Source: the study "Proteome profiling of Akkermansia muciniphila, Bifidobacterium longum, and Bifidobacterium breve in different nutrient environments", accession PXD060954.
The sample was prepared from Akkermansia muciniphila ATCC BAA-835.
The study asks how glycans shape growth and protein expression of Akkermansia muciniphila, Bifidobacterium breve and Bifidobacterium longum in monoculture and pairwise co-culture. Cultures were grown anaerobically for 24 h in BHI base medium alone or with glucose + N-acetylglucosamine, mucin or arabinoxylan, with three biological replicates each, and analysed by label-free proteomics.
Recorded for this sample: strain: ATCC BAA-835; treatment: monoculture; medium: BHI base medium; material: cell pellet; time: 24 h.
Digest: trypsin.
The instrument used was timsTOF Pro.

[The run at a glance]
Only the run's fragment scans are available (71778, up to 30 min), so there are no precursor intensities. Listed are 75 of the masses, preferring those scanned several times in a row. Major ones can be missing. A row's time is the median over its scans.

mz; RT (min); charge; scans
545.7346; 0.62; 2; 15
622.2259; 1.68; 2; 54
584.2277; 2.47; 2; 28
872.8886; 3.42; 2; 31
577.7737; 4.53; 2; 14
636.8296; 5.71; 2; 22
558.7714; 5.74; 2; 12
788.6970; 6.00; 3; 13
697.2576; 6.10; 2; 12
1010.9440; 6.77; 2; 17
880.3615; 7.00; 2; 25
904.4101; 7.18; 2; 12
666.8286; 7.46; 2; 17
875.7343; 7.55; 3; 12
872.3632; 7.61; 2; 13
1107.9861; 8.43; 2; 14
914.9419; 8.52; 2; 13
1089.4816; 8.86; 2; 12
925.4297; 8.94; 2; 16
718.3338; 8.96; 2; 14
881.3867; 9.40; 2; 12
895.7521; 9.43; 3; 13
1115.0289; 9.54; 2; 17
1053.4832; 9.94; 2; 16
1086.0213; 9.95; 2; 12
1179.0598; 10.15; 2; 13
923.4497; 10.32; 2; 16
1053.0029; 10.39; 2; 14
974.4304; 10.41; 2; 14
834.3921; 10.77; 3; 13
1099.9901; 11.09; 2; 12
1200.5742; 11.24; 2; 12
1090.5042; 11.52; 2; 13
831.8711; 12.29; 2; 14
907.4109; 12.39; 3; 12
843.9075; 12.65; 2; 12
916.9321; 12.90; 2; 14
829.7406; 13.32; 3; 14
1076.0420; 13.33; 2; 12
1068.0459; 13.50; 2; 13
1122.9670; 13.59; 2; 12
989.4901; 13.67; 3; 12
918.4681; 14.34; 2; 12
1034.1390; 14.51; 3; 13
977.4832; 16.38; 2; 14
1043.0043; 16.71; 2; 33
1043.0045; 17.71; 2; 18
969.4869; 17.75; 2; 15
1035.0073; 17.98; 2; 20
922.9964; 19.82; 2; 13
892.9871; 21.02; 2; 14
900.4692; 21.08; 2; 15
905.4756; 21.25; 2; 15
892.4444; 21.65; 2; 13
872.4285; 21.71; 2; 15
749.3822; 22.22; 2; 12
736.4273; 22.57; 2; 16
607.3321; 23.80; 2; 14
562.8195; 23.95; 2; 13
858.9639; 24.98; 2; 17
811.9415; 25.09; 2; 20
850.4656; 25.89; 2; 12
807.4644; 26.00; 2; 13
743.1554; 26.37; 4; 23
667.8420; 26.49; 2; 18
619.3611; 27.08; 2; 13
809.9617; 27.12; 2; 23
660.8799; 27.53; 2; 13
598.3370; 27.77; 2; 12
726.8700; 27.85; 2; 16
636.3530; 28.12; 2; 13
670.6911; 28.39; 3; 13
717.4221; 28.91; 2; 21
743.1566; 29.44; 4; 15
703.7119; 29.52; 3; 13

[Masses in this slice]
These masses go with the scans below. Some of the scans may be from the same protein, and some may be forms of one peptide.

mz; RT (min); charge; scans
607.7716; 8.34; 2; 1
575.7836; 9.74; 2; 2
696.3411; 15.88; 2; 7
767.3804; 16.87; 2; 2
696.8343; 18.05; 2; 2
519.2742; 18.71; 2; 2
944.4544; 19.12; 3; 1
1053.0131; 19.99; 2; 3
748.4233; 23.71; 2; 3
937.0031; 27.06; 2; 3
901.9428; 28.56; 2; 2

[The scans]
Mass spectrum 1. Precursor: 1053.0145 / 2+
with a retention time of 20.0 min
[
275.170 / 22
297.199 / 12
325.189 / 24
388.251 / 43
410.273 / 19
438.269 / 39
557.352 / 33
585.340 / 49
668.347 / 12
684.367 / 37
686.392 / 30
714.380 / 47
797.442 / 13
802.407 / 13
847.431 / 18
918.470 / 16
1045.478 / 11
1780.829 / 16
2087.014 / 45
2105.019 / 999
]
Peptide: GPAVIFESQEEAC[Carbamidomethyl]EGILAGK (prob. 90%)
From: Dihydroxy-acid dehydratase (ilvD, B2UR52)
Peak assignments:
- y3, 275.170
- y4, 388.251
- y8, 847.431
- y9, 918.470
- y16, 1780.829
- b4, 325.189
- b5, 438.269
- b6, 585.340
- b7, 714.380
- a5, 410.273
- p, 2105.019

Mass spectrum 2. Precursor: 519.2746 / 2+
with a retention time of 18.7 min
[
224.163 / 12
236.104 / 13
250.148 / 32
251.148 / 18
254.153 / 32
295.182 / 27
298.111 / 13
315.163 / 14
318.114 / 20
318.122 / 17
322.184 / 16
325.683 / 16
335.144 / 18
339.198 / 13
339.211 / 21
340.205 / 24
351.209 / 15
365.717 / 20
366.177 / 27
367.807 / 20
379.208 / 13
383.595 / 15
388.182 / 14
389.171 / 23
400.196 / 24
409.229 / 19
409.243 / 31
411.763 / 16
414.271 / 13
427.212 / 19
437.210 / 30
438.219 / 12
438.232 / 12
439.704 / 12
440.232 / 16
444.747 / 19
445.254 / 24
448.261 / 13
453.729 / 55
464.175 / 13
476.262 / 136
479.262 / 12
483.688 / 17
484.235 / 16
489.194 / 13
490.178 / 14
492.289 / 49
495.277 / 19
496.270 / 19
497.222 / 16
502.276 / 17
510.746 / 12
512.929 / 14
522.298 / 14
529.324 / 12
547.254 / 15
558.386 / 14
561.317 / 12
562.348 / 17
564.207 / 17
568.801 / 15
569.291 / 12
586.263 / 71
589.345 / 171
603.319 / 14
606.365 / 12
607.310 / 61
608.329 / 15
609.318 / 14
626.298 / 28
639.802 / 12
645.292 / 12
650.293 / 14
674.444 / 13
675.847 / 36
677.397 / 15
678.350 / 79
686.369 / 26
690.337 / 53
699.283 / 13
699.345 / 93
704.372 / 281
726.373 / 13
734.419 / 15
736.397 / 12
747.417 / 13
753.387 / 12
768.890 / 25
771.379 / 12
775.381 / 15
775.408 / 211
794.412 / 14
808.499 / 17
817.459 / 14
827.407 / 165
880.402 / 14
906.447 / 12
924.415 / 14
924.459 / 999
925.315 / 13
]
Peptide: IPGALHLDAM (prob. 99%)
From: Dihydroxy-acid dehydratase (ilvD, B2UR52)
Peak assignments:
- y5, 586.263
- y6, 699.345
- y8, 827.407
- y9, 924.459
- b4, 339.198
- b6, 589.345
- b6++, 295.182
- b8, 817.459
- b8++, 409.229
- b9++, 444.747
- y3-H2O, 318.114
- y9-H2O, 906.447
- y9-H2O++, 453.729
- int(LH), 251.148
- int(ALH), 322.184
- int(HLD), 366.177
- int(GALH), 379.208
- int(HLDA), 437.210
- int(PGALH), 476.262
- int(LHLD), 479.262

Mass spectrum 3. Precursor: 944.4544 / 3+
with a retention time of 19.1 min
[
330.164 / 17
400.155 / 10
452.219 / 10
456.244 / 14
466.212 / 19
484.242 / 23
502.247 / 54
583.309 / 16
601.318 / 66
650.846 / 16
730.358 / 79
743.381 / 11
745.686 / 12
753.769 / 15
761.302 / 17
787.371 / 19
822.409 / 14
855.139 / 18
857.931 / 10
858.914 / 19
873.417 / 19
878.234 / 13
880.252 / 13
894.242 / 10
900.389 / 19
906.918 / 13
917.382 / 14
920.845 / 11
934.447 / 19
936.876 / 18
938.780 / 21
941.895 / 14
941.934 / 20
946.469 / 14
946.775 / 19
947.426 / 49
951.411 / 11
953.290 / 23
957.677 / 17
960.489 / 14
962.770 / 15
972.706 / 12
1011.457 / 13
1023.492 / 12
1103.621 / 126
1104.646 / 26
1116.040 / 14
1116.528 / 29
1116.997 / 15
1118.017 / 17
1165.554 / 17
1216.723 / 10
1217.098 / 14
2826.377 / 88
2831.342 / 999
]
Peptide: TLGETVEGC[Carbamidomethyl]GIADETVIHPLENAYSR (prob. 90%)
From: Dihydroxy-acid dehydratase (ilvD, B2UR52)
Peak assignments:
- y14++, 822.409
- y15++, 857.931
- y20++, 1116.040
- y21++, 1165.554
- b5, 502.247
- b6, 601.318
- b7, 730.358
- b8, 787.371
- b9, 947.426
- b18++, 941.934
- y17-NH3++, 934.447
- b5-H2O, 484.242
- b6-H2O, 583.309
- p-NH3+++, 938.780
- p, 2831.342

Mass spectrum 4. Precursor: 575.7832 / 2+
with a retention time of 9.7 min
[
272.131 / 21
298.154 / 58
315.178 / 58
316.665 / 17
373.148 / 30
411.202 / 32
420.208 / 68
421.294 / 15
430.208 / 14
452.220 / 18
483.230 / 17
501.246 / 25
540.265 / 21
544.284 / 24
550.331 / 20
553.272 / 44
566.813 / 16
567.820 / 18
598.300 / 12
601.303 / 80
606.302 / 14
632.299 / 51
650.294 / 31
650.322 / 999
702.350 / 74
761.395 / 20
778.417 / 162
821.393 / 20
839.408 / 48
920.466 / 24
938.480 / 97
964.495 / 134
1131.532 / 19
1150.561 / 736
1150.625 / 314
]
Peptide: ADWKPTYNR (prob. 99%)
From: Dihydroxy-acid dehydratase (ilvD, B2UR52)
Peak assignments:
- y3, 452.220
- y4, 553.272
- y5, 650.322
- y6, 778.417
- y7, 964.495
- y8++, 540.265
- b3, 373.148
- b4, 501.246
- b5, 598.300
- y2-NH3, 272.131
- y5-H2O++, 316.665
- y6-NH3, 761.395
- b4-H2O, 483.230
- p, 1150.561
- int(WK), 315.178
- int(DWK), 430.208

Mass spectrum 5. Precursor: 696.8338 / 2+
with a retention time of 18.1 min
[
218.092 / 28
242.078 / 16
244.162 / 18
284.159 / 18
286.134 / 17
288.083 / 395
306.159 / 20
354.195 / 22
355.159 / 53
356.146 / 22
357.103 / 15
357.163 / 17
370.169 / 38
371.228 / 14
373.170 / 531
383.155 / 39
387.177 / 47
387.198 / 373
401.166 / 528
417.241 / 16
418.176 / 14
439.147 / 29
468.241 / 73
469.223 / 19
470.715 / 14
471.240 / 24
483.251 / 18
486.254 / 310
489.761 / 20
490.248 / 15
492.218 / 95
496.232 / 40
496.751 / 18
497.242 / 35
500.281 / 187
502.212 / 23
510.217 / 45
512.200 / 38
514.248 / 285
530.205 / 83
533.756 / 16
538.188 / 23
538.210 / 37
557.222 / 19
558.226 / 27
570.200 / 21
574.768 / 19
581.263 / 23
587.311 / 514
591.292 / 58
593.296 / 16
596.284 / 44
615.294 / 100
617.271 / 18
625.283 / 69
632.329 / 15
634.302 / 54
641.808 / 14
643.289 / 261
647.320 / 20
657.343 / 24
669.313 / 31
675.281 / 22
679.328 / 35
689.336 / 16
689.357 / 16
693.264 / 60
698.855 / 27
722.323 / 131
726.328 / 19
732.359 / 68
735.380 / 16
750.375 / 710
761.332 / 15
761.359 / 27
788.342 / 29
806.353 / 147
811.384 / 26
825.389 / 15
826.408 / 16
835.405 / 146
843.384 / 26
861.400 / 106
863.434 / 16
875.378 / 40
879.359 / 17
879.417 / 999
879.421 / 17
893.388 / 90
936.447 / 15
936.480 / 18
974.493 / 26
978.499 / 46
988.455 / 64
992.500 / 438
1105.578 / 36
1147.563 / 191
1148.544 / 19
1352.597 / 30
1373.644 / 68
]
Peptide: N[Deamidated]GDIIEYSIPDR (prob. 99%)
From: Dihydroxy-acid dehydratase (ilvD, B2UR52)
Peak assignments:
- y3, 387.198
- y4, 500.281
- y5, 587.311
- y6, 750.375
- y7, 879.421
- y8, 992.500
- y8++, 496.751
- y9, 1105.578
- b3, 288.083
- b4, 401.166
- b5, 514.248
- b6, 643.289
- b7, 806.353
- b8, 893.388
- y3-NH3, 370.169
- y4-NH3, 483.251
- y6-H2O, 732.359
- y7-H2O, 861.400
- y8-H2O, 974.493
- b4-H2O, 383.155
- b5-H2O, 496.232
- b6-H2O, 625.283
- b7-H2O, 788.342
- b8-H2O, 875.378
- b9-H2O, 988.455
- a4, 373.170
- a5, 486.254
- a6, 615.294
- int(DIIE), 471.240

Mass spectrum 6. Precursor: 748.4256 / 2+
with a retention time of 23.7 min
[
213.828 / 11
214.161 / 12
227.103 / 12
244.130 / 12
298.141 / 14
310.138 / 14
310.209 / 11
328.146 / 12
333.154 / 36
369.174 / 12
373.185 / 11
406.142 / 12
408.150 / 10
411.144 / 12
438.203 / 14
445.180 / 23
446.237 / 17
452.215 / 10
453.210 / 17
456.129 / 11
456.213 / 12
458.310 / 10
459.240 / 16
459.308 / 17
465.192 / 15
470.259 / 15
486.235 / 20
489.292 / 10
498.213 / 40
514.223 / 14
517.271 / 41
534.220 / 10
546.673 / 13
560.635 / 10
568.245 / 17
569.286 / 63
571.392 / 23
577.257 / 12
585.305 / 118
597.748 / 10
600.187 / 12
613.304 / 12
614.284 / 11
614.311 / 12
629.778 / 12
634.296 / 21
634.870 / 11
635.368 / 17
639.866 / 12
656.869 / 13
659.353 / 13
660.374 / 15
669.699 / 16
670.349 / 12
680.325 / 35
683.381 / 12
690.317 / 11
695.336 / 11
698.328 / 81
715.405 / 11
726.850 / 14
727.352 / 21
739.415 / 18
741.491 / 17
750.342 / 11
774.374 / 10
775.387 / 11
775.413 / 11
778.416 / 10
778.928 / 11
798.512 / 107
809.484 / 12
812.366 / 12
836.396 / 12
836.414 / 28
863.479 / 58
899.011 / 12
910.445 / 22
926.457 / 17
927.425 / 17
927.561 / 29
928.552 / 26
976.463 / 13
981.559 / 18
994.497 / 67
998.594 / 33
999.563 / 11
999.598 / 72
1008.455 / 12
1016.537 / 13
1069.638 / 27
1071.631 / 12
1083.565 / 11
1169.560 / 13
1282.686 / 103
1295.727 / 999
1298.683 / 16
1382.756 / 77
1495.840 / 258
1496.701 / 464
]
Peptide: ISPEAAEGGLIGLLR (prob. 99%)
From: Dihydroxy-acid dehydratase (ilvD, B2UR52)
Peak assignments:
- y4, 458.310
- y5, 571.392
- y7, 741.491
- y8, 798.512
- y9, 927.561
- y10, 998.594
- y11, 1069.638
- y13, 1295.727
- y14, 1382.756
- b6, 569.286
- b7, 698.328
- b9, 812.366
- y10-NH3, 981.559
- y13-NH3++, 639.866
- y14-NH3++, 683.381
- b7-H2O, 680.325
- p-H2O++, 739.415
- p, 1495.840
- int(PE), 227.103
- int(PEA), 298.141
- int(PEAA), 369.174
- int(PEAAE), 498.213

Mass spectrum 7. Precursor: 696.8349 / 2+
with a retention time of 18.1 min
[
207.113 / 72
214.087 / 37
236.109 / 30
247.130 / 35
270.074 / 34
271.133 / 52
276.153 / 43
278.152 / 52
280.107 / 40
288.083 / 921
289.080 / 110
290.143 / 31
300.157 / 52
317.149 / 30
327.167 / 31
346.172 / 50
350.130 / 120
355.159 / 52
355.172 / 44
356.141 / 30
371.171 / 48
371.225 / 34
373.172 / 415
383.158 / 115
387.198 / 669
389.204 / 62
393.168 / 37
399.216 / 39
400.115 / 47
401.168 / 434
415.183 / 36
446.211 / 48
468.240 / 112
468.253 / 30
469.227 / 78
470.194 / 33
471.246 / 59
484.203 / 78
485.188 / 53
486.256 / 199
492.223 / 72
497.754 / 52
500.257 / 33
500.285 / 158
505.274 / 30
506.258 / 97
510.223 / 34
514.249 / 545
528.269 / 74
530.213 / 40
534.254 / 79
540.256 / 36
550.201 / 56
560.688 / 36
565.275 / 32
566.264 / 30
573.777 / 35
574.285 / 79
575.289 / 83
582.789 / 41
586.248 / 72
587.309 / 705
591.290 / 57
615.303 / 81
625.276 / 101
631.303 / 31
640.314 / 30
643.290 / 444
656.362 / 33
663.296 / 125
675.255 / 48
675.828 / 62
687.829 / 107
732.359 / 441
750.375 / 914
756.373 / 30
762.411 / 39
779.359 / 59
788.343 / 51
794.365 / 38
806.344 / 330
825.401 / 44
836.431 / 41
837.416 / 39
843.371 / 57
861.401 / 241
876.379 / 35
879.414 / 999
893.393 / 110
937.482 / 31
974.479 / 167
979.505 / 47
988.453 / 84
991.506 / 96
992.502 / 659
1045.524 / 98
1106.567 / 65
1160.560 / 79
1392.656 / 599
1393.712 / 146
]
Same precursor as scan 5 and at about the same time. Recurring here: that scan's b7, b8, y3, y4, y5, y6, y7 and y8.
Peptide: N[Deamidated]GDIIEYSIPDR (prob. 99%)
From: Dihydroxy-acid dehydratase (ilvD, B2UR52)
Peak assignments:
- y2, 290.143
- y3, 387.198
- y4, 500.285
- y5, 587.309
- y6, 750.375
- y7, 879.414
- y8, 992.502
- b3, 288.083
- b4, 401.168
- b5, 514.249
- b6, 643.290
- b7, 806.344
- b8, 893.393
- y6-H2O, 732.359
- y7-H2O, 861.401
- y8-H2O, 974.479
- b3-H2O, 270.074
- b4-H2O, 383.158
- b6-H2O, 625.276
- b7-H2O, 788.343
- b8-NH3, 876.379
- b9-H2O, 988.453
- a4, 373.172
- a5, 486.256
- p-H2O++, 687.829
- p, 1392.656
- int(DIIE), 471.246

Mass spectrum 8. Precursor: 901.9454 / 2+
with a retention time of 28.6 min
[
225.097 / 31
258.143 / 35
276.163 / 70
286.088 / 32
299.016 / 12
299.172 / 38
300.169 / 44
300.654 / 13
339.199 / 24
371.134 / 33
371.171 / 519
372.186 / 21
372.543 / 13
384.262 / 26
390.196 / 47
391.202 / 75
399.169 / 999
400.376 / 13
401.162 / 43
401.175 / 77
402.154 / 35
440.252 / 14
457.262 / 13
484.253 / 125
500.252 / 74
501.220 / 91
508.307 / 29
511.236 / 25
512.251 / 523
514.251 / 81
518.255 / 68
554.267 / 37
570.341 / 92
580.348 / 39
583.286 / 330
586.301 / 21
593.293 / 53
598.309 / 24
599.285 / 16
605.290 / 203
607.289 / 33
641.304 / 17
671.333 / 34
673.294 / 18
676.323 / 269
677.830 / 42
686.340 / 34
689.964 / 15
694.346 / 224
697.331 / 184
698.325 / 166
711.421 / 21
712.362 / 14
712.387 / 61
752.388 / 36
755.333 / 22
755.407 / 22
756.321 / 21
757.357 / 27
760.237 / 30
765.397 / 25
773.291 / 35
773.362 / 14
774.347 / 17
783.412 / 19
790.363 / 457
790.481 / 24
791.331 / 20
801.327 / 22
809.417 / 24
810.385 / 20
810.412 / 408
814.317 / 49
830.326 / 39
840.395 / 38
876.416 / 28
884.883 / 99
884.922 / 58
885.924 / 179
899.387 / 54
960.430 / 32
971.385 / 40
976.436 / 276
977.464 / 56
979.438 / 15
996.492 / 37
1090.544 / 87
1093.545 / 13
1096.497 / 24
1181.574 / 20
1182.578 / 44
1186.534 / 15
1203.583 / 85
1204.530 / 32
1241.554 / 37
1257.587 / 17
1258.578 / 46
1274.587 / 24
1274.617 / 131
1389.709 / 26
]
Peptide: unknown

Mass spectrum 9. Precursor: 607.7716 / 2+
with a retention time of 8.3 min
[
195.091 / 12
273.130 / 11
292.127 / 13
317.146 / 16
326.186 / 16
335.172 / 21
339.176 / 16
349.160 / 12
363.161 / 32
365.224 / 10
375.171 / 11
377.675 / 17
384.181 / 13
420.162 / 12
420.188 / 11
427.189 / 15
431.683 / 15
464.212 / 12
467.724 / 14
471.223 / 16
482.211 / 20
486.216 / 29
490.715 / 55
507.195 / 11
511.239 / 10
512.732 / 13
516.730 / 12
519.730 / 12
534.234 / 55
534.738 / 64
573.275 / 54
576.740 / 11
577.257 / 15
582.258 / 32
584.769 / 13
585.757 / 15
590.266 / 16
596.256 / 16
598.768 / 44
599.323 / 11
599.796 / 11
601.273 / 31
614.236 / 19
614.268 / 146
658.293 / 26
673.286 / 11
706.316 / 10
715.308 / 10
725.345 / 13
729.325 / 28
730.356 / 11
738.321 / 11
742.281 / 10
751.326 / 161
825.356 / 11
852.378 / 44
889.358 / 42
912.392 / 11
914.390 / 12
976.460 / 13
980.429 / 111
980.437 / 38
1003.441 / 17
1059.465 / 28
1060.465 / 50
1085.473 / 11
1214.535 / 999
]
Peptide: FSGATHGAC[Carbamidomethyl]IGH (prob. 99%)
From: Dihydroxy-acid dehydratase (ilvD, B2UR52)
Peak assignments:
- y3, 326.186
- y4, 486.216
- y6, 614.268
- y7, 751.326
- y8, 852.378
- y10, 980.437
- y10++, 490.715
- y11++, 534.234
- b3, 292.127
- b4, 363.161
- b5, 464.212
- b6, 601.273
- b7, 658.293
- b8, 729.325
- b9, 889.358
- b11, 1059.465
- a4, 335.172
- a6, 573.275
- p-H2O++, 598.768
- p, 1214.535
- int(SGAT), 317.146
- y11++ isotope, 534.738

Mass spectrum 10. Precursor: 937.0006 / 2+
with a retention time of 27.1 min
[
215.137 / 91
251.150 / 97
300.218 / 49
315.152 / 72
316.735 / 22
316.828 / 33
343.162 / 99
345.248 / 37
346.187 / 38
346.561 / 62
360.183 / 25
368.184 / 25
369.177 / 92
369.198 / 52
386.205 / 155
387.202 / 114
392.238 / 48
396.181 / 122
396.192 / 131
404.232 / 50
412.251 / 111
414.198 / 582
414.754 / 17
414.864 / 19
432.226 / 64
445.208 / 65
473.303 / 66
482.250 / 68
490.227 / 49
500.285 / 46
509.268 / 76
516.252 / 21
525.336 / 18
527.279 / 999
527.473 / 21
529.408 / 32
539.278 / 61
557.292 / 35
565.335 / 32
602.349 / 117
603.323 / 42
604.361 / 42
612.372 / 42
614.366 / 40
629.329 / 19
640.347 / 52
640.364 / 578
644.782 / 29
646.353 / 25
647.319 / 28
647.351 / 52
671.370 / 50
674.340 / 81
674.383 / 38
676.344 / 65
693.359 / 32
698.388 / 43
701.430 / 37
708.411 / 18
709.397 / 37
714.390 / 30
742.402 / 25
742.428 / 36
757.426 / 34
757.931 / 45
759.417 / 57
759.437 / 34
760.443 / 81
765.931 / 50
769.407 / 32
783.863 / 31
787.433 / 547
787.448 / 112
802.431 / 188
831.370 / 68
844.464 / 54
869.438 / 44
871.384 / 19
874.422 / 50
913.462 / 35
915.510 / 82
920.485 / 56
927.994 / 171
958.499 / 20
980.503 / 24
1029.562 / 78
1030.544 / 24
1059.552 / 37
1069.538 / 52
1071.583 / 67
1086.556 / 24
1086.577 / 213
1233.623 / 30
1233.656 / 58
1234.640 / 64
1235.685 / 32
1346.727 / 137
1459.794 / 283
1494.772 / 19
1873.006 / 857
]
Peptide: DGGLAILFGNLAEEGAVVK (prob. 99%)
From: Dihydroxy-acid dehydratase (ilvD, B2UR52)
Peak assignments:
- y3, 345.248
- y5, 473.303
- y6, 602.349
- y8, 802.431
- y9, 915.510
- y10, 1029.562
- y11, 1086.577
- y12, 1233.656
- y13, 1346.727
- y14, 1459.794
- y15++, 765.931
- b4, 343.162
- b5, 414.198
- b6, 527.279
- b7, 640.364
- b8, 787.433
- b9, 844.464
- b10, 958.499
- b11, 1071.583
- y11-NH3, 1069.538
- y15-NH3++, 757.426
- b5-H2O, 396.192
- b6-H2O, 509.268
- a5, 386.205
- a7, 612.372
- a8, 759.437
- p-H2O++, 927.994
- p, 1873.006
- int(LFGN), 432.226
- y15-NH3++ isotope, 757.931

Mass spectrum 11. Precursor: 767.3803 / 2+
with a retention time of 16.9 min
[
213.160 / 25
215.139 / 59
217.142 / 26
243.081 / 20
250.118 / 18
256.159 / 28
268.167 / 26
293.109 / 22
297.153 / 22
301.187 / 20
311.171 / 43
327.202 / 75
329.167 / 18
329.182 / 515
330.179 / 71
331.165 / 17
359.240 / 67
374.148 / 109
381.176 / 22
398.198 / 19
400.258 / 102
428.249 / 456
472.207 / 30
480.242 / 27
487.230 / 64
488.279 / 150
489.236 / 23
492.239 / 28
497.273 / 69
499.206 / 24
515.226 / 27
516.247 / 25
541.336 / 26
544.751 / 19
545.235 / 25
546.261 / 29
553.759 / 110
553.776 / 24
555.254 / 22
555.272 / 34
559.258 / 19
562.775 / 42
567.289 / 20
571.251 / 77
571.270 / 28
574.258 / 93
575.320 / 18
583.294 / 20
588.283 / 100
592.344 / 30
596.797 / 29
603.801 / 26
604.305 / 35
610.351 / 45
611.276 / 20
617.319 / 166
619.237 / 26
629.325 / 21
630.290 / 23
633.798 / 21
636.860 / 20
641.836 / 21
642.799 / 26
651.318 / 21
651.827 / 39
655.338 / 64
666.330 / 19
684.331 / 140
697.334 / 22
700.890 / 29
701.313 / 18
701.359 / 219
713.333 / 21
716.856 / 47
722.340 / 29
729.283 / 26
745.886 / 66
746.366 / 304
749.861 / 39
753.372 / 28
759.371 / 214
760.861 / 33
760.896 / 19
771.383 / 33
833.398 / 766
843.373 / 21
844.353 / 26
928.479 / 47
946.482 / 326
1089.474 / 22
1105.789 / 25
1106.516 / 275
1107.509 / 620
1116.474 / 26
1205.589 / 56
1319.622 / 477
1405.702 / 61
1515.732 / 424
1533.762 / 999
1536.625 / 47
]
Peptide: TLNVC[Carbamidomethyl]LSEEEIAR (prob. 99%)
From: Dihydroxy-acid dehydratase (ilvD, B2UR52)
Peak assignments:
- y3, 359.240
- y4, 488.279
- y5, 617.319
- y6, 746.366
- y7, 833.398
- y8, 946.482
- y9, 1106.516
- y9++, 553.759
- y10, 1205.589
- y11, 1319.622
- y12++, 716.856
- b2, 215.139
- b3, 329.182
- b4, 428.249
- b5, 588.283
- b6, 701.359
- y8-H2O, 928.479
- y9-NH3, 1089.474
- y9-H2O++, 544.751
- y11-H2O++, 651.318
- b3-H2O, 311.171
- b5-NH3, 571.251
- b6-NH3, 684.331
- a3, 301.187
- a4, 400.258
- p, 1533.762
- int(LNV), 327.202
- int(NVC[Carbamidomethyl]), 374.148
- int(LNVC[Carbamidomethyl]), 487.230

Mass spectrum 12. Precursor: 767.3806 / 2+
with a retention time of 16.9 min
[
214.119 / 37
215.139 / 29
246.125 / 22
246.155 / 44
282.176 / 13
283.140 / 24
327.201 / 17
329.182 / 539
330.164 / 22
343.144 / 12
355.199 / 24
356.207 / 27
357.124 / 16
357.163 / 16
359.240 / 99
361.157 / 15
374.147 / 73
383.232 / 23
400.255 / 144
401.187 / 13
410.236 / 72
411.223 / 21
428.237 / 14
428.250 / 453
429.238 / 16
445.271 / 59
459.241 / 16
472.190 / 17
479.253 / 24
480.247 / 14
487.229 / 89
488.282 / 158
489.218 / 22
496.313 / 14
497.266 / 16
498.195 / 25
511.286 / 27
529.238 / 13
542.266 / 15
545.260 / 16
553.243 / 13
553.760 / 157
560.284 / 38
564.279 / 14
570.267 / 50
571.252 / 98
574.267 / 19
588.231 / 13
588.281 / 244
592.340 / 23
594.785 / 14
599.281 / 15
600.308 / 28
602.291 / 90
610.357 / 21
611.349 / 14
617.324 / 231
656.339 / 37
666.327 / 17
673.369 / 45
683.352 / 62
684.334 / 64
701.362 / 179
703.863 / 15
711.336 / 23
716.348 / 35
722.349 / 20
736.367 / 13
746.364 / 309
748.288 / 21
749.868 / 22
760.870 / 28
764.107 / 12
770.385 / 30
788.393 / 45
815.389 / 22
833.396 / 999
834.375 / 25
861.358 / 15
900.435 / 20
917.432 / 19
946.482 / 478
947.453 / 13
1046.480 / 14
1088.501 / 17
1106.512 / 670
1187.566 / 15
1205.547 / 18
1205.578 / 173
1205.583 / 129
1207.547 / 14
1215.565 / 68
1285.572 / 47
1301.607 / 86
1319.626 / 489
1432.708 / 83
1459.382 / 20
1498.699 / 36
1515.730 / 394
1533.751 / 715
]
The same precursor as scan 11 and at about the same time. Shared peaks include scan 11's y5, y6, y7, y8, y9, y9++, y10 and y11.
Peptide: TLNVC[Carbamidomethyl]LSEEEIAR (prob. 99%)
From: Dihydroxy-acid dehydratase (ilvD, B2UR52)
Peak assignments:
- y2, 246.155
- y3, 359.240
- y4, 488.282
- y5, 617.324
- y6, 746.364
- y7, 833.396
- y8, 946.482
- y9, 1106.512
- y9++, 553.760
- y10, 1205.583
- y11, 1319.626
- y12, 1432.708
- b2, 215.139
- b3, 329.182
- b4, 428.250
- b5, 588.281
- b6, 701.362
- b7, 788.393
- b8, 917.432
- b9, 1046.480
- y7-H2O, 815.389
- y9-H2O, 1088.501
- y10-H2O, 1187.566
- y10-NH3++, 594.785
- y11-H2O, 1301.607
- b4-H2O, 410.236
- b4-NH3, 411.223
- b5-H2O, 570.267
- b5-NH3, 571.252
- b6-H2O, 683.352
- b6-NH3, 684.334
- b7-H2O, 770.385
- a4, 400.255
- a5, 560.284
- a6, 673.369
- p, 1533.751
- int(NV), 214.119
- int(LNV), 327.201
- int(LSE), 330.164
- int(NVC[Carbamidomethyl]), 374.147
- int(LNVC[Carbamidomethyl]), 487.229

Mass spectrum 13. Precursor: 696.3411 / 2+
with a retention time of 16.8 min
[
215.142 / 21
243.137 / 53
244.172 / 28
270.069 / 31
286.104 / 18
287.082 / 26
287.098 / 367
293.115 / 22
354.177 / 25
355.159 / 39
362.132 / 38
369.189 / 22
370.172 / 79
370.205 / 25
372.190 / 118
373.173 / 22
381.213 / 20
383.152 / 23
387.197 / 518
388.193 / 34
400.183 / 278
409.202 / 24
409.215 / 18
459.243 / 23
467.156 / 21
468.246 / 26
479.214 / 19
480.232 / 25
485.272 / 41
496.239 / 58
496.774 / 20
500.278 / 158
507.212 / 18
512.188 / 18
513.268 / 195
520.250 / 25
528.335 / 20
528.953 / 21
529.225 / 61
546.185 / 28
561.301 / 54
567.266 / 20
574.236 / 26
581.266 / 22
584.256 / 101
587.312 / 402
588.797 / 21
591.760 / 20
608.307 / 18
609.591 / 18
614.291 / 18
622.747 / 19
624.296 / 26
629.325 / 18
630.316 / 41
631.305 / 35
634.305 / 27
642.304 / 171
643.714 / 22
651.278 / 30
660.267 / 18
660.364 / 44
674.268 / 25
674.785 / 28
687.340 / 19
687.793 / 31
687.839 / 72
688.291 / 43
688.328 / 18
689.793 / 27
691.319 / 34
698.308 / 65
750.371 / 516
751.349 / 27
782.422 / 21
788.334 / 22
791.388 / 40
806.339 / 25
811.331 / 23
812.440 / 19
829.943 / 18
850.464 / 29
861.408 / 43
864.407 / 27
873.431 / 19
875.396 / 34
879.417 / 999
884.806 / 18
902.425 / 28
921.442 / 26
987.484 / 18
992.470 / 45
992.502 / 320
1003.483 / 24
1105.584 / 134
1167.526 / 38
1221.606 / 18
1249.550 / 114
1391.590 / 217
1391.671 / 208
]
Against scan 5, this peptide measures about 0.99 Da lighter. Shared peaks include that scan's y3, y4, y5, y6, y7, y8 and y9. Moved by the same mass: scan 5's b3 to 287.098, b4 to 400.183, b5 to 513.268, b6 to 642.304.
Peptide: NGDIIEYSIPDR (prob. 99%)
From: Dihydroxy-acid dehydratase (ilvD, B2UR52)
Peak assignments:
- y3, 387.197
- y4, 500.278
- y5, 587.312
- y6, 750.371
- y7, 879.417
- y8, 992.502
- y9, 1105.584
- b3, 287.098
- b4, 400.183
- b5, 513.268
- b6, 642.304
- y3-H2O, 369.189
- y3-NH3, 370.172
- y7-H2O, 861.408
- y11-H2O++, 630.316
- b3-NH3, 270.069
- b4-NH3, 383.152
- b5-NH3, 496.239
- b6-H2O, 624.296
- b7-NH3, 788.334
- b9-H2O, 987.484
- a5, 485.272
- p-H2O++, 687.340
- p-NH3++, 687.839
- p, 1391.671

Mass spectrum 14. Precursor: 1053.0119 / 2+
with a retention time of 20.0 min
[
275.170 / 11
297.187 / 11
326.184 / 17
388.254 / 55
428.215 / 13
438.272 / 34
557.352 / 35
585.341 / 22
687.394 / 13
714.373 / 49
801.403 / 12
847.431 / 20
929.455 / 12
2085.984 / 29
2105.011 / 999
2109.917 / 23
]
The same precursor as scan 1 and at about the same time. Shared peaks include that scan's b5, b6, b7, y3, y4 and y8.
Peptide: GPAVIFESQEEAC[Carbamidomethyl]EGILAGK (prob. 90%)
From: Dihydroxy-acid dehydratase (ilvD, B2UR52)
Peak assignments:
- y3, 275.170
- y4, 388.254
- y7, 687.394
- y8, 847.431
- b5, 438.272
- b6, 585.341
- b7, 714.373
- b8, 801.403
- b9, 929.455
- p, 2105.011

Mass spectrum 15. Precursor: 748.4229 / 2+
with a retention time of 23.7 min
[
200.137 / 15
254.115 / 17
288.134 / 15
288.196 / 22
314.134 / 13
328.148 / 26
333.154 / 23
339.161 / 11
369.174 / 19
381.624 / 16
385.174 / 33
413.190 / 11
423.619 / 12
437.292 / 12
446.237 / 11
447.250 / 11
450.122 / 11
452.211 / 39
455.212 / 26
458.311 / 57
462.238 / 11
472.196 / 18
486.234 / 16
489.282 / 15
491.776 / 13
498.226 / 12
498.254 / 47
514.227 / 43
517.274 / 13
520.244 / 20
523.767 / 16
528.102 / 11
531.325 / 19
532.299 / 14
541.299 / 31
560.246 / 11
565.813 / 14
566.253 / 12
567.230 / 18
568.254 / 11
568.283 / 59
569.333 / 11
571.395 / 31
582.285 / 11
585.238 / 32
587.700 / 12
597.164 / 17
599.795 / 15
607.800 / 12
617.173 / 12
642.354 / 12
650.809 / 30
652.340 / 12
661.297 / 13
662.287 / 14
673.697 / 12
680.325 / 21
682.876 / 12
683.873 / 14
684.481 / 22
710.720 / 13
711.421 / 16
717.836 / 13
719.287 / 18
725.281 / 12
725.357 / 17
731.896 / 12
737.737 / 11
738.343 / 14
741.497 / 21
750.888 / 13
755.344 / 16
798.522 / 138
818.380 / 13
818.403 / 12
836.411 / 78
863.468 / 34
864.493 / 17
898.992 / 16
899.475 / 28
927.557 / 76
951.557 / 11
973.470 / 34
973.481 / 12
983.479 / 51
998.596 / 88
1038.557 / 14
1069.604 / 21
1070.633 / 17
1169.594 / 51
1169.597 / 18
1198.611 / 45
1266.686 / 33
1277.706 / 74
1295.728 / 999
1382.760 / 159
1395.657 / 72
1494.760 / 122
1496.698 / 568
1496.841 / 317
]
The same precursor as scan 6 and at about the same time. Recurring here: scan 6's y4, y5, y7, y8, y9, y10, y13 and y14.
Peptide: ISPEAAEGGLIGLLR (prob. 99%)
From: Dihydroxy-acid dehydratase (ilvD, B2UR52)
Peak assignments:
- y4, 458.311
- y5, 571.395
- y6, 684.481
- y7, 741.497
- y8, 798.522
- y9, 927.557
- y10, 998.596
- y13, 1295.728
- y14, 1382.760
- b5, 498.254
- b8, 755.344
- b11, 1038.557
- y13-H2O, 1277.706
- y14-H2O++, 682.876
- b7-H2O, 680.325
- int(SPE), 314.134
- int(PEAA), 369.174
- int(SPEA), 385.174

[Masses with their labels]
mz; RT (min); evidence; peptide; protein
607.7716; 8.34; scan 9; FSGATHGAC[Carbamidomethyl]IGH; ilvD
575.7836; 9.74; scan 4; ADWKPTYNR; ilvD
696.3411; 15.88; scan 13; NGDIIEYSIPDR; ilvD
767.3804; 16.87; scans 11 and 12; TLNVC[Carbamidomethyl]LSEEEIAR; ilvD
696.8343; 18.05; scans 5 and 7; N[Deamidated]GDIIEYSIPDR; ilvD
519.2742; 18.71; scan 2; IPGALHLDAM; ilvD
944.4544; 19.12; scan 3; TLGETVEGC[Carbamidomethyl]GIADETVIHPLENAYSR; ilvD
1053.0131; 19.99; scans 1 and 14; GPAVIFESQEEAC[Carbamidomethyl]EGILAGK; ilvD
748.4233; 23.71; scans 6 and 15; ISPEAAEGGLIGLLR; ilvD
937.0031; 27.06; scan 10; DGGLAILFGNLAEEGAVVK; ilvD
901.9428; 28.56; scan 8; no label; -

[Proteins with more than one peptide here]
- Scans 1, 2, 3, 4, 5, 6, 7, 9, 10, 11, 12, 13, 14 and 15: 9 peptides of Dihydroxy-acid dehydratase (ilvD, B2UR52). These scans cover residues 332-341, 347-391, 404-423, 470-521 and 524-532 of its 558 residues.